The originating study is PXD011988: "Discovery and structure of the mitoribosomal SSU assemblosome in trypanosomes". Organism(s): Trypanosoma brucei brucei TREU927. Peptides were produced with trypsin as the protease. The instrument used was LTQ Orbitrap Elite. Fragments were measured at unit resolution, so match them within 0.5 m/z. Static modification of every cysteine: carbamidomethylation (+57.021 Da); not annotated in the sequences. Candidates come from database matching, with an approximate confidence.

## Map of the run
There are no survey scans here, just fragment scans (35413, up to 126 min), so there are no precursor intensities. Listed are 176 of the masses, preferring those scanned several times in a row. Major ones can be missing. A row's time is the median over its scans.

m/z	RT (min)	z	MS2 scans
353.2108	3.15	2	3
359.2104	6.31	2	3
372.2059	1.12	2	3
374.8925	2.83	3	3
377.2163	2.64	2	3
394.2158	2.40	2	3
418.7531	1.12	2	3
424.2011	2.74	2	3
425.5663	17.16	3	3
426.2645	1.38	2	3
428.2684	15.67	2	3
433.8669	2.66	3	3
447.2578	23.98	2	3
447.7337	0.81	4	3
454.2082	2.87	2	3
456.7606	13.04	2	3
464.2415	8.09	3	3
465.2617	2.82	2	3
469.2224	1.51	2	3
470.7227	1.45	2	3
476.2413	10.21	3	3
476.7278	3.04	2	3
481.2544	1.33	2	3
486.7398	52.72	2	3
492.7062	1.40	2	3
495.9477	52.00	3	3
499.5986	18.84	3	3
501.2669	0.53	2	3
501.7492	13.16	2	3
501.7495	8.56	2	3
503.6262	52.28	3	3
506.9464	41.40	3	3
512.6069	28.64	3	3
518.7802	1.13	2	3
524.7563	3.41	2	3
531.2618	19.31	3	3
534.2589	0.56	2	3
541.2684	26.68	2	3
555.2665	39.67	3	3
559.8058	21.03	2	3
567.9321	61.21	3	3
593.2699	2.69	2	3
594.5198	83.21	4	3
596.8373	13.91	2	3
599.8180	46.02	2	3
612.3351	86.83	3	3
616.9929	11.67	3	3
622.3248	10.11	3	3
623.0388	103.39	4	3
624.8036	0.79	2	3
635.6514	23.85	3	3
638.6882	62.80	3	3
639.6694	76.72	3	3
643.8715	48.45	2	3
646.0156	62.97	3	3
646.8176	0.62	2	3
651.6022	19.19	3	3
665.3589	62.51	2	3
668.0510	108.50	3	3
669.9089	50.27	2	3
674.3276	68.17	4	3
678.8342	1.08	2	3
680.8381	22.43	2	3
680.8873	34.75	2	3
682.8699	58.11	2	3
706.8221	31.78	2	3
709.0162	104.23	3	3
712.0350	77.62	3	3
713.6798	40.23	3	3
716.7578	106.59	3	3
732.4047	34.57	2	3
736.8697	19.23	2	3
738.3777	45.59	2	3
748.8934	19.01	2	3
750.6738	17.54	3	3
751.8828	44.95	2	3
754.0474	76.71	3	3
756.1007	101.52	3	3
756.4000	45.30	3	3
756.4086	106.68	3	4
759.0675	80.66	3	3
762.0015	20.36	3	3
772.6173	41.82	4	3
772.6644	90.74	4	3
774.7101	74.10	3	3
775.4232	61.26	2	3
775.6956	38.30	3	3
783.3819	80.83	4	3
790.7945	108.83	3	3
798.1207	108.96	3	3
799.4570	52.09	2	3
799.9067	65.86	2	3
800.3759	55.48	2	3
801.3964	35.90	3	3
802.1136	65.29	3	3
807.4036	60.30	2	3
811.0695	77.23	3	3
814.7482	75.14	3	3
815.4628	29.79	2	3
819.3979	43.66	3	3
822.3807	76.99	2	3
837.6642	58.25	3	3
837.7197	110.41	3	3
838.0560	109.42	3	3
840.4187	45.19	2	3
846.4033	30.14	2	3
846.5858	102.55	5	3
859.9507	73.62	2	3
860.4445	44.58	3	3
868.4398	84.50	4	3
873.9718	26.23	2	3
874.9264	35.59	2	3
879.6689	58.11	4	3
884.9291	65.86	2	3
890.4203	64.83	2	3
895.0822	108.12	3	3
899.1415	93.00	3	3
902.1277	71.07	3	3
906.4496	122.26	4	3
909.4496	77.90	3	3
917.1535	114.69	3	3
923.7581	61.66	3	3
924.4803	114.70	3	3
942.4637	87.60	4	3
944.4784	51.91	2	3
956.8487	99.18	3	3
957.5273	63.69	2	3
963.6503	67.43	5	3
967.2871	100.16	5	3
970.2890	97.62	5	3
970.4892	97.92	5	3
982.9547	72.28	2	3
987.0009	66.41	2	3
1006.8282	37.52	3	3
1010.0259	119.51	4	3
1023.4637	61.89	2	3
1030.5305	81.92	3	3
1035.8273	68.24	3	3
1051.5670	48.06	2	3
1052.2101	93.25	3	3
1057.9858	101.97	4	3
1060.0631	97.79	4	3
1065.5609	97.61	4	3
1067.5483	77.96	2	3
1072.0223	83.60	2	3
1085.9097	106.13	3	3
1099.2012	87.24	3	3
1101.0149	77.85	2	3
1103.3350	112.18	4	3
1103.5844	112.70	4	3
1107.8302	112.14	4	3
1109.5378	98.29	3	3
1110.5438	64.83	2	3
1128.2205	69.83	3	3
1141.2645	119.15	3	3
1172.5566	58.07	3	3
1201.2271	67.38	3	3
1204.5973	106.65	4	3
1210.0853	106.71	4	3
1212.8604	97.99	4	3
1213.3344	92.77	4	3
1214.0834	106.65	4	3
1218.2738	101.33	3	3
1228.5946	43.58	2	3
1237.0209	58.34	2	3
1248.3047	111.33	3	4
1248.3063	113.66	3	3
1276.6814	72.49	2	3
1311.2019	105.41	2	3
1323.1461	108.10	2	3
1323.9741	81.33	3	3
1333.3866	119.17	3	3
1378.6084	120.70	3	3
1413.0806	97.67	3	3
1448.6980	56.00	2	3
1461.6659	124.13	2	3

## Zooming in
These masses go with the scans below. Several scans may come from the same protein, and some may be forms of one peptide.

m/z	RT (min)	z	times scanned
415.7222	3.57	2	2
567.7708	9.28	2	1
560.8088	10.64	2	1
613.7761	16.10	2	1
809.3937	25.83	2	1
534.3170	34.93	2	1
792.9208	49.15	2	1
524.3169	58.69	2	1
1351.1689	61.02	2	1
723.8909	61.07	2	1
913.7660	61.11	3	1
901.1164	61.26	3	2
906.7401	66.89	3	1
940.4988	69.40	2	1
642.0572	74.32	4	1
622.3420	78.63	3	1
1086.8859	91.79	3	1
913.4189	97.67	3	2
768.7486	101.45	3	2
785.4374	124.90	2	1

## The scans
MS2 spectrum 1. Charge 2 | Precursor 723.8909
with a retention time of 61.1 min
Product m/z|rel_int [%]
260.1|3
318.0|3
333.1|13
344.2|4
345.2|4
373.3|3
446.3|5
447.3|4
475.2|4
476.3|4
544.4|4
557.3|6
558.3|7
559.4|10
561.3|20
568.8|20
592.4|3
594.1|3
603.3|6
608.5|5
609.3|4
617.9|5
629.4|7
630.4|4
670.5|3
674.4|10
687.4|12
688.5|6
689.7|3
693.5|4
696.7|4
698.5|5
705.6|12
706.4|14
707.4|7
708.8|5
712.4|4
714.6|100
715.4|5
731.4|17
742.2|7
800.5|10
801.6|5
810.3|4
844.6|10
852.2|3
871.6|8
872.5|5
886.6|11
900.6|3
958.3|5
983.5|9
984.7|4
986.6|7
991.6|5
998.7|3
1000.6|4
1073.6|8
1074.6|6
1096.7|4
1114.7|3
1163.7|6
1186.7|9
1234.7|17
Best match: VIAGDFLGINWNK
Probability correct: 0.99
Matched peaks:
714.6 → precursor-H2O^2+
561.3 → y4
731.4 → y6
1234.7 → y11
886.6 → b9
844.6 → y7
674.4 → y5
1186.7 → b11
983.5 → b10-NH3
603.3 → b6
1163.7 → y10
617.9 → y11^2+
991.6 → y8
698.5 → b7-H2O
1000.6 → b10

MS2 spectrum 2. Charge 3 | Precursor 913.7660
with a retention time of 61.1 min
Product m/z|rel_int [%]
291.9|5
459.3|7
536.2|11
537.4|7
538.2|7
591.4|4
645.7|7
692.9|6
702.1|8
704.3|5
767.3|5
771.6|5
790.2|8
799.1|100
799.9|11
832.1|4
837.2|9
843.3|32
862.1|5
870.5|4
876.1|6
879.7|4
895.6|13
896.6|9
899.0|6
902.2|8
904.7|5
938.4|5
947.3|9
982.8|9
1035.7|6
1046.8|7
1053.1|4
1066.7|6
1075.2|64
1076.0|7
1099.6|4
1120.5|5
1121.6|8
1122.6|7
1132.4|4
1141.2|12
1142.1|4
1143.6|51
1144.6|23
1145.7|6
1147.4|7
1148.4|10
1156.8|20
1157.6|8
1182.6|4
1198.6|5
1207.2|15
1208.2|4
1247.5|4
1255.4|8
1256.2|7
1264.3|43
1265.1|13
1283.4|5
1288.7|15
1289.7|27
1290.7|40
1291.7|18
Best match: LVNTYGQAAVNAALGDPWNATDNVAR with a calcium ion in place of two protons (+37.947 Da) (unlocalised)
Probability correct: 0.40
Matched peaks:
799.1 → b16^2+
1075.2 → y21^2+
1143.6 → y10
1264.3 → y24^2+
843.3 → y8-NH3
1144.6 → y10 M+1
1156.8 → y22^2+
1207.2 → y23^2+
1141.2 → b22^2+
947.3 → y18^2+
982.8 → y19^2+
459.3 → y4
862.1 → y16^2+
1247.5 → b24^2+
591.4 → b5

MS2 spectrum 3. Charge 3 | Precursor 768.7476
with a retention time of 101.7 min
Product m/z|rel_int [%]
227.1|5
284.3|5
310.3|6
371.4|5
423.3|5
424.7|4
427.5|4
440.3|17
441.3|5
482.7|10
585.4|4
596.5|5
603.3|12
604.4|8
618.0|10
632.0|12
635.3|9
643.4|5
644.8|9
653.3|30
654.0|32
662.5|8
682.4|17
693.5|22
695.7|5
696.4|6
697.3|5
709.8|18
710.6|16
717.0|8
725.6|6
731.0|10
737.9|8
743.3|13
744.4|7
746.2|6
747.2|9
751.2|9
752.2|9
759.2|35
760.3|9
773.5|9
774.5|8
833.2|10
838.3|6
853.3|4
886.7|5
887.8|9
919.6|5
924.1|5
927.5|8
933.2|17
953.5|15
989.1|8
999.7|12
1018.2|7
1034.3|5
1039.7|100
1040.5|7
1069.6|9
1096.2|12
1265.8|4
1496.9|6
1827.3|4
Best match: no confident match

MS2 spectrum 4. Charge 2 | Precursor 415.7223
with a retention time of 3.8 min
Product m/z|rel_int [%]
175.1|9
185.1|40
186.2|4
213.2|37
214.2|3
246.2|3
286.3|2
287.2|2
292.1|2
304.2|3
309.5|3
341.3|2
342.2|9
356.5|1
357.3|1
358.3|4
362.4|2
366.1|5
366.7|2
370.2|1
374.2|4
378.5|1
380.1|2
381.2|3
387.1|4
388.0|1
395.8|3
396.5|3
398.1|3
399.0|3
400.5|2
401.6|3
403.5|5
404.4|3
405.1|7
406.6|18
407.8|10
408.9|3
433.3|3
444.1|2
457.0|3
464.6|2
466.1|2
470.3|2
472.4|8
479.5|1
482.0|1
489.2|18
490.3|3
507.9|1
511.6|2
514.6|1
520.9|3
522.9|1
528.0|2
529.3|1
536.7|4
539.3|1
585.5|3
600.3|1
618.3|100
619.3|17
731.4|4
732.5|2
Best match: VLEDQAR
Probability correct: 0.99
Matched peaks:
618.3 → y5
185.1 → a2
213.2 → b2
489.2 → y4
406.6 → precursor-H2O^2+
619.3 → y5 M+1
342.2 → b3
175.1 → y1
731.4 → y6
374.2 → y3
246.2 → y2
490.3 → y4 M+1
732.5 → y6 M+1

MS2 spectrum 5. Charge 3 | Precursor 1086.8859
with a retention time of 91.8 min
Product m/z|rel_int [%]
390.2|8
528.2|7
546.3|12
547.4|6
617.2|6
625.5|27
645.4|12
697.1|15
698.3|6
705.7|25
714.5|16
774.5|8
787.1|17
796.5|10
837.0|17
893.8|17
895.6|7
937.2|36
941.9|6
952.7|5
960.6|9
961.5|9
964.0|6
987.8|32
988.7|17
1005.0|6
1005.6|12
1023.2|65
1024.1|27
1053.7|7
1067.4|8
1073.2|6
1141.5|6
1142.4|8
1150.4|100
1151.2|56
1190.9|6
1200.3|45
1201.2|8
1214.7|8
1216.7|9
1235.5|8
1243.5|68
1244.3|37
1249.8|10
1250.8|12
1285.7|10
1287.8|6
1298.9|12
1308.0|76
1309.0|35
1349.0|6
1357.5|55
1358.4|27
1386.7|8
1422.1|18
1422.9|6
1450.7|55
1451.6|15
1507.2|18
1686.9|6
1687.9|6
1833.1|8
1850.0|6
Best match: ESGLGPMSAEAIAHILSSNNKYTILDLSGNR
Probability correct: 0.90
Matched peaks:
1150.4 → y21^2+
1243.5 → b24^2+
1023.2 → y18^2+
1357.5 → b26^2+
546.3 → y5
1250.8 → y23^2+
1214.7 → b13
774.5 → y7
528.2 → y5-H2O
547.4 → y5 M+1

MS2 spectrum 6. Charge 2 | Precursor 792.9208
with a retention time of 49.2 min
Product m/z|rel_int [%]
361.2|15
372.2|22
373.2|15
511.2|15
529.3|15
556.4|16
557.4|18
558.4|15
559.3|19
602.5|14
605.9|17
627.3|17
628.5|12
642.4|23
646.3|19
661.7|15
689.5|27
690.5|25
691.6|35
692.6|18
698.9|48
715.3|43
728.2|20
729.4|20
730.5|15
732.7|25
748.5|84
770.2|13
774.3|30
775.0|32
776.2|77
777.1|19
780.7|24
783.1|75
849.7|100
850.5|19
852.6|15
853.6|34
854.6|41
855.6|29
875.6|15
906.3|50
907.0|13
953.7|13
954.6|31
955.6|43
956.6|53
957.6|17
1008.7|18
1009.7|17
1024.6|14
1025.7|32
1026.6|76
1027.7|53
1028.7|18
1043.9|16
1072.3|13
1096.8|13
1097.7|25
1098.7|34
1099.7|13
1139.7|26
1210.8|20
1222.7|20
Best match: unknown

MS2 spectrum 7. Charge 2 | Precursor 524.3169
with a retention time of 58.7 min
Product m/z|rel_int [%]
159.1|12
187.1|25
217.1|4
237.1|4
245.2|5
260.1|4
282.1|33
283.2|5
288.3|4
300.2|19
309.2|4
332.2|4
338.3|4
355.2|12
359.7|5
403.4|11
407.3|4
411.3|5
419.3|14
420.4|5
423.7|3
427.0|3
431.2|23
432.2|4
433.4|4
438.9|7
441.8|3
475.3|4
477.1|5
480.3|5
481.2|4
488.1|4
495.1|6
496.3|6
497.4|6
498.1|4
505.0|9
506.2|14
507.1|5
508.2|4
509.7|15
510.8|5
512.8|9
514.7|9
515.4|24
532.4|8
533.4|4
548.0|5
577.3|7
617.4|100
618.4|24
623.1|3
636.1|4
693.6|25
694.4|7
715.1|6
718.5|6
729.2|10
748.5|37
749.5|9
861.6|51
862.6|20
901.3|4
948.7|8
Best match: VSLMPLFIK
Probability correct: 0.99
Matched peaks:
617.4 → y5
861.6 → y7
748.5 → y6
282.1 → b3-H2O
187.1 → b2
515.4 → precursor-H2O^2+
618.4 → y5 M+1
431.2 → b4
862.6 → y7 M+1
300.2 → b3
159.1 → a2
749.5 → y6 M+1
948.7 → y8
407.3 → y3
309.2 → y5^2+
432.2 → b4 M+1

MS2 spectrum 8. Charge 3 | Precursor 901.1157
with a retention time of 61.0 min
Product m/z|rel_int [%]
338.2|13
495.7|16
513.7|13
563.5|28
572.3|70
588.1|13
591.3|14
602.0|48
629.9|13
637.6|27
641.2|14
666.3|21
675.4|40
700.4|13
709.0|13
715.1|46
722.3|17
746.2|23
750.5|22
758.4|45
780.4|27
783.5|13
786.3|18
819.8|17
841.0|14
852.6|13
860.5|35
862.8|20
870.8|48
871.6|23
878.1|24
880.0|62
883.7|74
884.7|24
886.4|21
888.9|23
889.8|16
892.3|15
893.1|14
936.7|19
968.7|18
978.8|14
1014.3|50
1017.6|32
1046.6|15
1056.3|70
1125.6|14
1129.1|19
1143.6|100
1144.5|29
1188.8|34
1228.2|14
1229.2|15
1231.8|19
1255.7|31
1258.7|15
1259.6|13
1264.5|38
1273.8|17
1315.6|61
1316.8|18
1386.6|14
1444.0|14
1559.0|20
Best match: LVNTYGQAAVNAALGDPWNATDNVAR
Probability correct: 0.99
Matched peaks:
1143.6 → y10
1056.3 → y21^2+
572.3 → y10^2+
1315.6 → y12
1014.3 → b20^2+
602.0 → b12^2+
715.1 → y13^2+
758.4 → b7-H2O
675.4 → y6
1264.5 → b25^2+
860.5 → y8
1017.6 → b10
1144.5 → y10 M+1
637.6 → b13^2+
750.5 → y14^2+
1559.0 → b16
786.3 → y15^2+
722.3 → b15^2+
1273.8 → b13
892.3 → y17^2+
1046.6 → y9
1258.7 → y11
591.3 → b5
1386.6 → b14
1125.6 → y10-H2O
978.8 → b19^2+
338.2 → y6^2+
1259.6 → y11 M+1
629.9 → y11^2+

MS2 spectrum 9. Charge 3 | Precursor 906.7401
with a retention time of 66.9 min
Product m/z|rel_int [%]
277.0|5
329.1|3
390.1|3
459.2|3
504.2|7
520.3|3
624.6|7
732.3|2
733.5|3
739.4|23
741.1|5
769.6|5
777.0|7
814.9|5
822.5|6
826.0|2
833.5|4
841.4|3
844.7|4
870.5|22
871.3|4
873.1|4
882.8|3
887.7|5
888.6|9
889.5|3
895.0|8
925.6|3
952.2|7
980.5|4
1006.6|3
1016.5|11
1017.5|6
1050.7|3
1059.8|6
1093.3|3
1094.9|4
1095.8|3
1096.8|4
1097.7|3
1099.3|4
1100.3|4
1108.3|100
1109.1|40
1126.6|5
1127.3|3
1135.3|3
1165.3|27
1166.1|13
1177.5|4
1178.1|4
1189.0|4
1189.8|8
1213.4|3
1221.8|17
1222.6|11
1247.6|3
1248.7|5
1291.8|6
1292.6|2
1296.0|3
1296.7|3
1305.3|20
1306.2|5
Best match: unassigned

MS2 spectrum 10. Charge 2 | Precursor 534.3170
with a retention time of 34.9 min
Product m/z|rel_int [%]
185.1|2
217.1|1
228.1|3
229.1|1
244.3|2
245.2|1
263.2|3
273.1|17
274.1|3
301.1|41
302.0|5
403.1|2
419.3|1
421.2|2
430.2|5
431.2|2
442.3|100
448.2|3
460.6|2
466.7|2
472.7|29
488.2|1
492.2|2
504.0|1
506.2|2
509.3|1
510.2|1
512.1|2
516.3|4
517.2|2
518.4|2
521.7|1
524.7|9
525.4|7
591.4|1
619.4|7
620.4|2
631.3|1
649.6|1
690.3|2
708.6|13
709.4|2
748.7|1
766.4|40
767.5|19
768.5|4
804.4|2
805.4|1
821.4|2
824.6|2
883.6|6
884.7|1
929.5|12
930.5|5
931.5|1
Best match: ALPMVNVVPK
Probability correct: 0.70
Matched peaks:
442.3 → y4
708.6 → b7-NH3
525.4 → precursor-H2O^2+
883.6 → y8
824.6 → b8
709.4 → b7-NH3 M+1
185.1 → b2
244.3 → y2
884.7 → y8 M+1

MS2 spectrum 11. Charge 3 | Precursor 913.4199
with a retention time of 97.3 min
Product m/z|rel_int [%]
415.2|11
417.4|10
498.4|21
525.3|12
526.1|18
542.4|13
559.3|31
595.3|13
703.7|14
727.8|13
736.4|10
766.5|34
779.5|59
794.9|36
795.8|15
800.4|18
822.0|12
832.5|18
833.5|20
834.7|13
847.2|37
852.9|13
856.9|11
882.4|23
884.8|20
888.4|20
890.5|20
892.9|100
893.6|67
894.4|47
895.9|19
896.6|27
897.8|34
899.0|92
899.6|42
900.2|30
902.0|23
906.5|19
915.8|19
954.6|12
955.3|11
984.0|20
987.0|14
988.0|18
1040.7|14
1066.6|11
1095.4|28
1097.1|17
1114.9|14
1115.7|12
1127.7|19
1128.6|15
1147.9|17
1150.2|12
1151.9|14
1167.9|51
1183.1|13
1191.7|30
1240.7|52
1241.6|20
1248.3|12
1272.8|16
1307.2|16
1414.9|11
Best match: unassigned

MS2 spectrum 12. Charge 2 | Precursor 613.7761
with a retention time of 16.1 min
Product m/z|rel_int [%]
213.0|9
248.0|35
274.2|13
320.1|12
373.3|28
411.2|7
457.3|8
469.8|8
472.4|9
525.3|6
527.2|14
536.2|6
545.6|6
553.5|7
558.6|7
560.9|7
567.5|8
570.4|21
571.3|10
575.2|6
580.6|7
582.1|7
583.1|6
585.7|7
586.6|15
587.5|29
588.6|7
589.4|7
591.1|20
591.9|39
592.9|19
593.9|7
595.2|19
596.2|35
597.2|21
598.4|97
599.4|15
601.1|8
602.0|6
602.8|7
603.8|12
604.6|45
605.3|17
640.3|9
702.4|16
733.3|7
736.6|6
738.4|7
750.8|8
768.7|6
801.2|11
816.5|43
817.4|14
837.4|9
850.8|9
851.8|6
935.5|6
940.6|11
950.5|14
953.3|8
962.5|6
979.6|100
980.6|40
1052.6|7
Best match: SCYNDDVVVR
Probability correct: 0.99
Matched peaks:
979.6 → y8
604.6 → precursor-H2O^2+
816.5 → y7
980.6 → y8 M+1
248.0 → b2
587.5 → y5
373.3 → y3
570.4 → y5-NH3 or y9^2+
702.4 → y6
817.4 → y7 M+1
274.2 → y2
640.3 → b5
472.4 → y4
837.4 → b7-NH3
953.3 → b8
588.6 → y5 M+1
411.2 → b3
1052.6 → b9
738.4 → b6-NH3
935.5 → b8-H2O
962.5 → y8-NH3
525.3 → b4

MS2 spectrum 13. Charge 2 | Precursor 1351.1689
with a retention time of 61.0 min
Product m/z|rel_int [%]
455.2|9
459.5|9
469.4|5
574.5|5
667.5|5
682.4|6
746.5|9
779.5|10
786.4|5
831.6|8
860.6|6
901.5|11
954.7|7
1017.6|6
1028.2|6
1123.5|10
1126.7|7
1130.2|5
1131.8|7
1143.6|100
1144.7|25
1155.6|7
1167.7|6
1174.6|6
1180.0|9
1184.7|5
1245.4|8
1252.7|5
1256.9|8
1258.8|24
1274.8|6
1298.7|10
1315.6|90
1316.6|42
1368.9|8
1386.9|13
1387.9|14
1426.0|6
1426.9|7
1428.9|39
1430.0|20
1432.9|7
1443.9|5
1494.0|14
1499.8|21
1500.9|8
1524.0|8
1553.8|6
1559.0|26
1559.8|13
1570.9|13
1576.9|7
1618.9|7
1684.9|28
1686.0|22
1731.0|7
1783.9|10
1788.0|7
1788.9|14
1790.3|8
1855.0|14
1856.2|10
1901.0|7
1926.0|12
The same neutral mass as scan 8, at another charge and at about the same time. The peaks in common include scan 8's b10, b14, b16, y8, y10, y11 and y12.
Best match: LVNTYGQAAVNAALGDPWNATDNVAR
Probability correct: 0.99
Matched peaks:
1143.6 → y10
1315.6 → y12
1316.6 → y12 M+1
1428.9 → y13
1684.9 → y16
1559.0 → b16
1144.7 → y10 M+1
1258.8 → y11
1686.0 → y16 M+1
1499.8 → y14
1430.0 → y13 M+1
1855.0 → y18
1387.9 → b14 M+1
1559.8 → b16 M+1
1570.9 → y15
1386.9 → b14
1926.0 → y19
901.5 → b9-NH3
1783.9 → y17
1298.7 → y12-NH3
1856.2 → y18 M+1
459.5 → y4
746.5 → y7
1256.9 → b13-NH3
1500.9 → y14 M+1
1245.4 → y24^2+
1368.9 → b14-H2O
1126.7 → y10-NH3
1131.8 → b11
1426.9 → b15-NH3
954.7 → y19-H2O^2+
1553.8 → y15-NH3
1426.0 → b15-H2O
860.6 → y8
1174.6 → a12
1017.6 → b10
1443.9 → b15
1184.7 → b12-H2O

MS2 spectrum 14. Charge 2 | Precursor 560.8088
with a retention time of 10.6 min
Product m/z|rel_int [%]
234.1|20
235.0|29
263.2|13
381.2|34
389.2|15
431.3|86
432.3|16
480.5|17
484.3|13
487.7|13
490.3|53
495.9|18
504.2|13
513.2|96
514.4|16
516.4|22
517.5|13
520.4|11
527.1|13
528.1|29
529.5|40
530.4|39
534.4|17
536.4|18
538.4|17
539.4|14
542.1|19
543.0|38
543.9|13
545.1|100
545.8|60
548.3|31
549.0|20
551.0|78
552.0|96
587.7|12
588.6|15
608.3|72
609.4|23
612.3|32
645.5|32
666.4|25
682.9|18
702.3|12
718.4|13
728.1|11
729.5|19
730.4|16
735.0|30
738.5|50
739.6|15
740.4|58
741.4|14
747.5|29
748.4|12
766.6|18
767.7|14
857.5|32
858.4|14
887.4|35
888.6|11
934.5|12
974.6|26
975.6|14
Best match: RLQDVQFSK
Probability correct: 0.60
Matched peaks:
513.2 → b4
552.0 → precursor-H2O^2+
608.3 → y5
740.4 → b6
887.4 → b7
381.2 → y3
612.3 → b5
974.6 → b8
609.4 → y5 M+1
234.1 → y2
514.4 → b4 M+1
975.6 → b8 M+1
741.4 → b6 M+1
888.6 → b7 M+1

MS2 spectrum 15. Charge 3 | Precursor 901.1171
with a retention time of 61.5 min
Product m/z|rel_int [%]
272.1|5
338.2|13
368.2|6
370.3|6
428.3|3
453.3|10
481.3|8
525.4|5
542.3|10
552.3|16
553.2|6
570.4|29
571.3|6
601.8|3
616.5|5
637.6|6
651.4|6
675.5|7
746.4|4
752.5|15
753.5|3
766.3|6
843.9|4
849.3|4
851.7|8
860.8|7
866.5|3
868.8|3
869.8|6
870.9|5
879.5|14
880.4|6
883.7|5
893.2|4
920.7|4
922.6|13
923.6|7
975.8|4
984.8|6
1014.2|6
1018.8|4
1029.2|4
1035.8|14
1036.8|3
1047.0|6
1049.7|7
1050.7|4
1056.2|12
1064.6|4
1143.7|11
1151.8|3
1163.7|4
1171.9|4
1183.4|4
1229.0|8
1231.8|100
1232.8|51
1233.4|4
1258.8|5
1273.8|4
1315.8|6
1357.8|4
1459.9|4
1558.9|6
The same precursor as scan 8. Recurring here: that scan's b16, b20^2+, y6, y6^2+, y10, y11, y12 and y21^2+.
Best match: LVNTYGQAAVNAALGDPWNATDNVAR
Probability correct: 0.90
Matched peaks:
338.2 → y6^2+
1056.2 → y21^2+
1143.7 → y10
1229.0 → b24^2+
675.5 → y6
637.6 → b13^2+
1558.9 → b16
1315.8 → y12
1014.2 → b20^2+
1258.8 → y11
1273.8 → b13
746.4 → y7
1064.6 → b21^2+
428.3 → b4

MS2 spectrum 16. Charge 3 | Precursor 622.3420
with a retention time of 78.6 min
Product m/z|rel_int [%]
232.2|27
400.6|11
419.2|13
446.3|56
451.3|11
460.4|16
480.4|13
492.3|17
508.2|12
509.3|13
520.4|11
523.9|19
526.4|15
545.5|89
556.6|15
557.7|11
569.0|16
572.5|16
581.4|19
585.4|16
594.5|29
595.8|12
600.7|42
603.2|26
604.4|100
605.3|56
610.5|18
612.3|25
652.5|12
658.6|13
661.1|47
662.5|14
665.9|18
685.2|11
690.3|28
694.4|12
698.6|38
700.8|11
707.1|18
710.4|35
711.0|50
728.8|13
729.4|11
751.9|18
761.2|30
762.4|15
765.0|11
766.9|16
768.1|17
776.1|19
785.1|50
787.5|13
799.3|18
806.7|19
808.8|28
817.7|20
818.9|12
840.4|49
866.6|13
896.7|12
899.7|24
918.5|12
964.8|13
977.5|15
Best match: SVAELVHEVNELVTLGR
Probability correct: 0.99
Matched peaks:
604.4 → b11^2+
545.5 → y5
446.3 → y4
840.4 → y15^2+
661.1 → b12^2+
710.4 → b13^2+
761.2 → b14^2+
232.2 → y2
817.7 → b15^2+
581.4 → b6-H2O
658.6 → y6
787.5 → y7
451.3 → y8^2+

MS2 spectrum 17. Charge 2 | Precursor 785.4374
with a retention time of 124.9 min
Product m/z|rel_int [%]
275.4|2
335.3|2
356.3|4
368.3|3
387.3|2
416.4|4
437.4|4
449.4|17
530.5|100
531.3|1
Best match: no reliable match

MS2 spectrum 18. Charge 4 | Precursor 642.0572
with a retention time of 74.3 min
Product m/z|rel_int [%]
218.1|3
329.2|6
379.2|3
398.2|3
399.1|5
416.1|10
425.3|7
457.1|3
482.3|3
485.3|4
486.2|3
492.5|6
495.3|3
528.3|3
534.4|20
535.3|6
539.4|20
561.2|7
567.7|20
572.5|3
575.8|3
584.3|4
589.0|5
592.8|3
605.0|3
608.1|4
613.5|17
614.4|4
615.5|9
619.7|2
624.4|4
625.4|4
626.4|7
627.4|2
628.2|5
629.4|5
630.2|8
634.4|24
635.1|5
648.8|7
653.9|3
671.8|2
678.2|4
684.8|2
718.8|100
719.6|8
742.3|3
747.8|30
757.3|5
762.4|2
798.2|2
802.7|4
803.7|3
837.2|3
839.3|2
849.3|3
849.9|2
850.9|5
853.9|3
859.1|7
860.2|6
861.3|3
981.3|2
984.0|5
Best match: unassigned

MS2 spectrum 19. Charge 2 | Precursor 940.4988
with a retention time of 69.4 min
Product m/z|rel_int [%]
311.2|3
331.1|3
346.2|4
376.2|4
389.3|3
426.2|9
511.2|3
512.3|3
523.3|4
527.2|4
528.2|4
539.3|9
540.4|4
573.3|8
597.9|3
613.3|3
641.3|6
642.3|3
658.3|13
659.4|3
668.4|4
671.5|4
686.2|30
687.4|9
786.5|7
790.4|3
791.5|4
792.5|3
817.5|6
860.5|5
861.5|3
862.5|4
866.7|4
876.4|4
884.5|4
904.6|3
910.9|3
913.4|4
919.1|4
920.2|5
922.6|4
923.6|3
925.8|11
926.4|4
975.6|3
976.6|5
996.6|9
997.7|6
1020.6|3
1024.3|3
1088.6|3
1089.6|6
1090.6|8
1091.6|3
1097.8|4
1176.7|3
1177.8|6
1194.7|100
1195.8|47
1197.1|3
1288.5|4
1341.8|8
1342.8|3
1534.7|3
Best match: YFDLFPTPLPNEVVTK
Probability correct: 0.90
Matched peaks:
1194.7 → y11
1195.8 → y11 M+1
686.2 → b5
658.3 → a5
539.3 → b4
687.4 → b5 M+1
996.6 → y9
426.2 → b3
1341.8 → y12
786.5 → y7
997.7 → y9 M+1
1177.8 → y11-NH3
1097.8 → y10
884.5 → b7
668.4 → b5-H2O
540.4 → b4 M+1
597.9 → y11^2+
1176.7 → y11-H2O
1342.8 → y12 M+1
311.2 → b2

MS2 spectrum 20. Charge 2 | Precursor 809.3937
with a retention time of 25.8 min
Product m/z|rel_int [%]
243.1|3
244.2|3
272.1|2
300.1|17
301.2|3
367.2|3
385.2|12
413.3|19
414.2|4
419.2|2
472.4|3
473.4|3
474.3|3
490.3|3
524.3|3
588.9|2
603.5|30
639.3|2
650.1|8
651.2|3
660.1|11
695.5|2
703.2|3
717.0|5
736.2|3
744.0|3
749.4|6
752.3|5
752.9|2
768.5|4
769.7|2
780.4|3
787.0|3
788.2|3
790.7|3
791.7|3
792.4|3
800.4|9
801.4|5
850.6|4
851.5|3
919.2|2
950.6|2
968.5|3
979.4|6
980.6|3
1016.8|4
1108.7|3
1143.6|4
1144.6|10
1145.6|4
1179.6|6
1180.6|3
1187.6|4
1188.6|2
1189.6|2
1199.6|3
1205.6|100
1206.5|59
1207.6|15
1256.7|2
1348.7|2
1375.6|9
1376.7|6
Best match: LGEIPEETVCAGTNK
Probability correct: 0.99
Matched peaks:
1205.6 → y11
1206.5 → y11 M+1
603.5 → y11^2+
413.3 → b4
300.1 → b3
385.2 → a4
660.1 → y12^2+
800.4 → precursor-H2O^2+
979.4 → y9
749.4 → y7
1187.6 → y11-H2O
414.2 → b4 M+1
768.5 → b7
850.6 → y8
243.1 → y2-H2O
1199.6 → b11
968.5 → b9
473.4 → y5-NH3
490.3 → y5
472.4 → y5-H2O
980.6 → y9 M+1
1256.7 → b12
419.2 → y4
950.6 → b9-H2O
752.9 → y14^2+
272.1 → a3
769.7 → b7 M+1
639.3 → b6

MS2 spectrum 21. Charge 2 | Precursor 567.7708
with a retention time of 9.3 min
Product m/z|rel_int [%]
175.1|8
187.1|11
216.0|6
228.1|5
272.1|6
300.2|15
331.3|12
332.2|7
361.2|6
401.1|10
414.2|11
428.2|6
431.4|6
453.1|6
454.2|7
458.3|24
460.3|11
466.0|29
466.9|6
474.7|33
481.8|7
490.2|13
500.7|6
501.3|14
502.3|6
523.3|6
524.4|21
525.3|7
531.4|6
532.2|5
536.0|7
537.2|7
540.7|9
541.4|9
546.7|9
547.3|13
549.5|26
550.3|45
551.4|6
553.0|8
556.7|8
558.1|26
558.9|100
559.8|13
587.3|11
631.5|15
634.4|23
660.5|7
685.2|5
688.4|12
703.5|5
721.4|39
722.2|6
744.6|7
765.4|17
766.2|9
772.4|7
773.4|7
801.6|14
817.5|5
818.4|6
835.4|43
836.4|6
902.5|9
Best match: DALNSSSEGVR
Probability correct: 0.99
Matched peaks:
558.9 → precursor-H2O^2+
835.4 → y8
721.4 → y7
474.7 → y9^2+
634.4 → y6
300.2 → b3
501.3 → b5
547.3 → y5
331.3 → y3
187.1 → b2
460.3 → y4
414.2 → b4
175.1 → y1
818.4 → y8-NH3
502.3 → b5 M+1
836.4 → y8 M+1
361.2 → y7^2+
272.1 → a3
722.2 → y7 M+1

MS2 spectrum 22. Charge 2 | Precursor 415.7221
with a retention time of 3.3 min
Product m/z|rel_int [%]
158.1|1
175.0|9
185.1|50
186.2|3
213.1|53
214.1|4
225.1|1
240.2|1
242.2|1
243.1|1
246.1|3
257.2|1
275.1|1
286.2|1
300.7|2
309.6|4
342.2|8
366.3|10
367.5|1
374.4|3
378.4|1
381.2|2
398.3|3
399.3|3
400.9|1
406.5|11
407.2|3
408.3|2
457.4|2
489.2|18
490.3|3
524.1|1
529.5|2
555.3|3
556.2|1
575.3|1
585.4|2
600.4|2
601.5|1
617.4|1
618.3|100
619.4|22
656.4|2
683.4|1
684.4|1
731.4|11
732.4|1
Same precursor as scan 4. Shared peaks include scan 4's b2, b3, y1, y2, y3, y4, y5 and y6.
Best match: VLEDQAR
Probability correct: 0.99
Matched peaks:
618.3 → y5
213.1 → b2
185.1 → a2
619.4 → y5 M+1
489.2 → y4
406.5 → precursor-H2O^2+
731.4 → y6
366.3 → y6^2+
175.0 → y1
342.2 → b3
309.6 → y5^2+
246.1 → y2
490.3 → y4 M+1
374.4 → y3
585.4 → b5
600.4 → y5-H2O
457.4 → b4
732.4 → y6 M+1

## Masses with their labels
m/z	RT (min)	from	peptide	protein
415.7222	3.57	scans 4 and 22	VLEDQAR	Tb03.26J7.200
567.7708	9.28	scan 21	DALNSSSEGVR	Tb05.45E22.630
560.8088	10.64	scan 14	RLQDVQFSK (uncertain)	KREPB1, if the peptide is right
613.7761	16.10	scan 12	SCYNDDVVVR	Tb05.45E22.630
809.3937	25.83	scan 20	LGEIPEETVCAGTNK	KREPB1
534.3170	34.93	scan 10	ALPMVNVVPK (uncertain)	Tb03.26J7.200, if the peptide is right
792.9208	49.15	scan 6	unknown	-
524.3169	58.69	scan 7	VSLMPLFIK	Tb05.45E22.630
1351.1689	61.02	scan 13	LVNTYGQAAVNAALGDPWNATDNVAR	Tb03.26J7.200
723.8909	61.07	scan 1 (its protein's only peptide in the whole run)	VIAGDFLGINWNK	Uncharacterized protein (Q381D5) (rests on one peptide)
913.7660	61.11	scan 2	LVNTYGQAAVNAALGDPWNATDNVAR, carrying a calcium ion in place of two protons (+37.947 Da) at an undetermined site (only a guess)	Tb03.26J7.200, if the peptide is right
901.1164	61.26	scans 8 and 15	LVNTYGQAAVNAALGDPWNATDNVAR	Tb03.26J7.200
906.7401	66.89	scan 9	unknown	-
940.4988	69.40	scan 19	YFDLFPTPLPNEVVTK	KREPB1
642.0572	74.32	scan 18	unknown	-
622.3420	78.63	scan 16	SVAELVHEVNELVTLGR	Tb05.45E22.630
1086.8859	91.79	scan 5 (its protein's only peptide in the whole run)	ESGLGPMSAEAIAHILSSNNKYTILDLSGNR	Tb03.27C5.410 (rests on one peptide)
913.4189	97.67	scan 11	unknown	-
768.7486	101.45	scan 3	unknown	-
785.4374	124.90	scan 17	unknown	-

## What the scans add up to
- Scans 4, 8, 13, 15 and 22: 2 peptides of Uncharacterized protein (Tb03.26J7.200, Q580M9). These scans cover residues 119-151 of its 193 residues. Scans 2 and 10 may belong here too.
- Scans 7, 12, 16 and 21: 4 peptides of Dihydrolipoamide acetyltransferase component of pyruvate dehydrogenase complex (Tb05.45E22.630, Q57Z16). These scans cover residues 195-204, 246-256, 261-269 and 322-338 of its 439 residues.
- Scans 19 and 20: 2 peptides of RNA-editing complex protein nuclease, putative KREPB1 (KREPB1, Q4GZ50). These scans cover residues 489-503 and 595-610 of its 817 residues. Scan 14 may belong here too.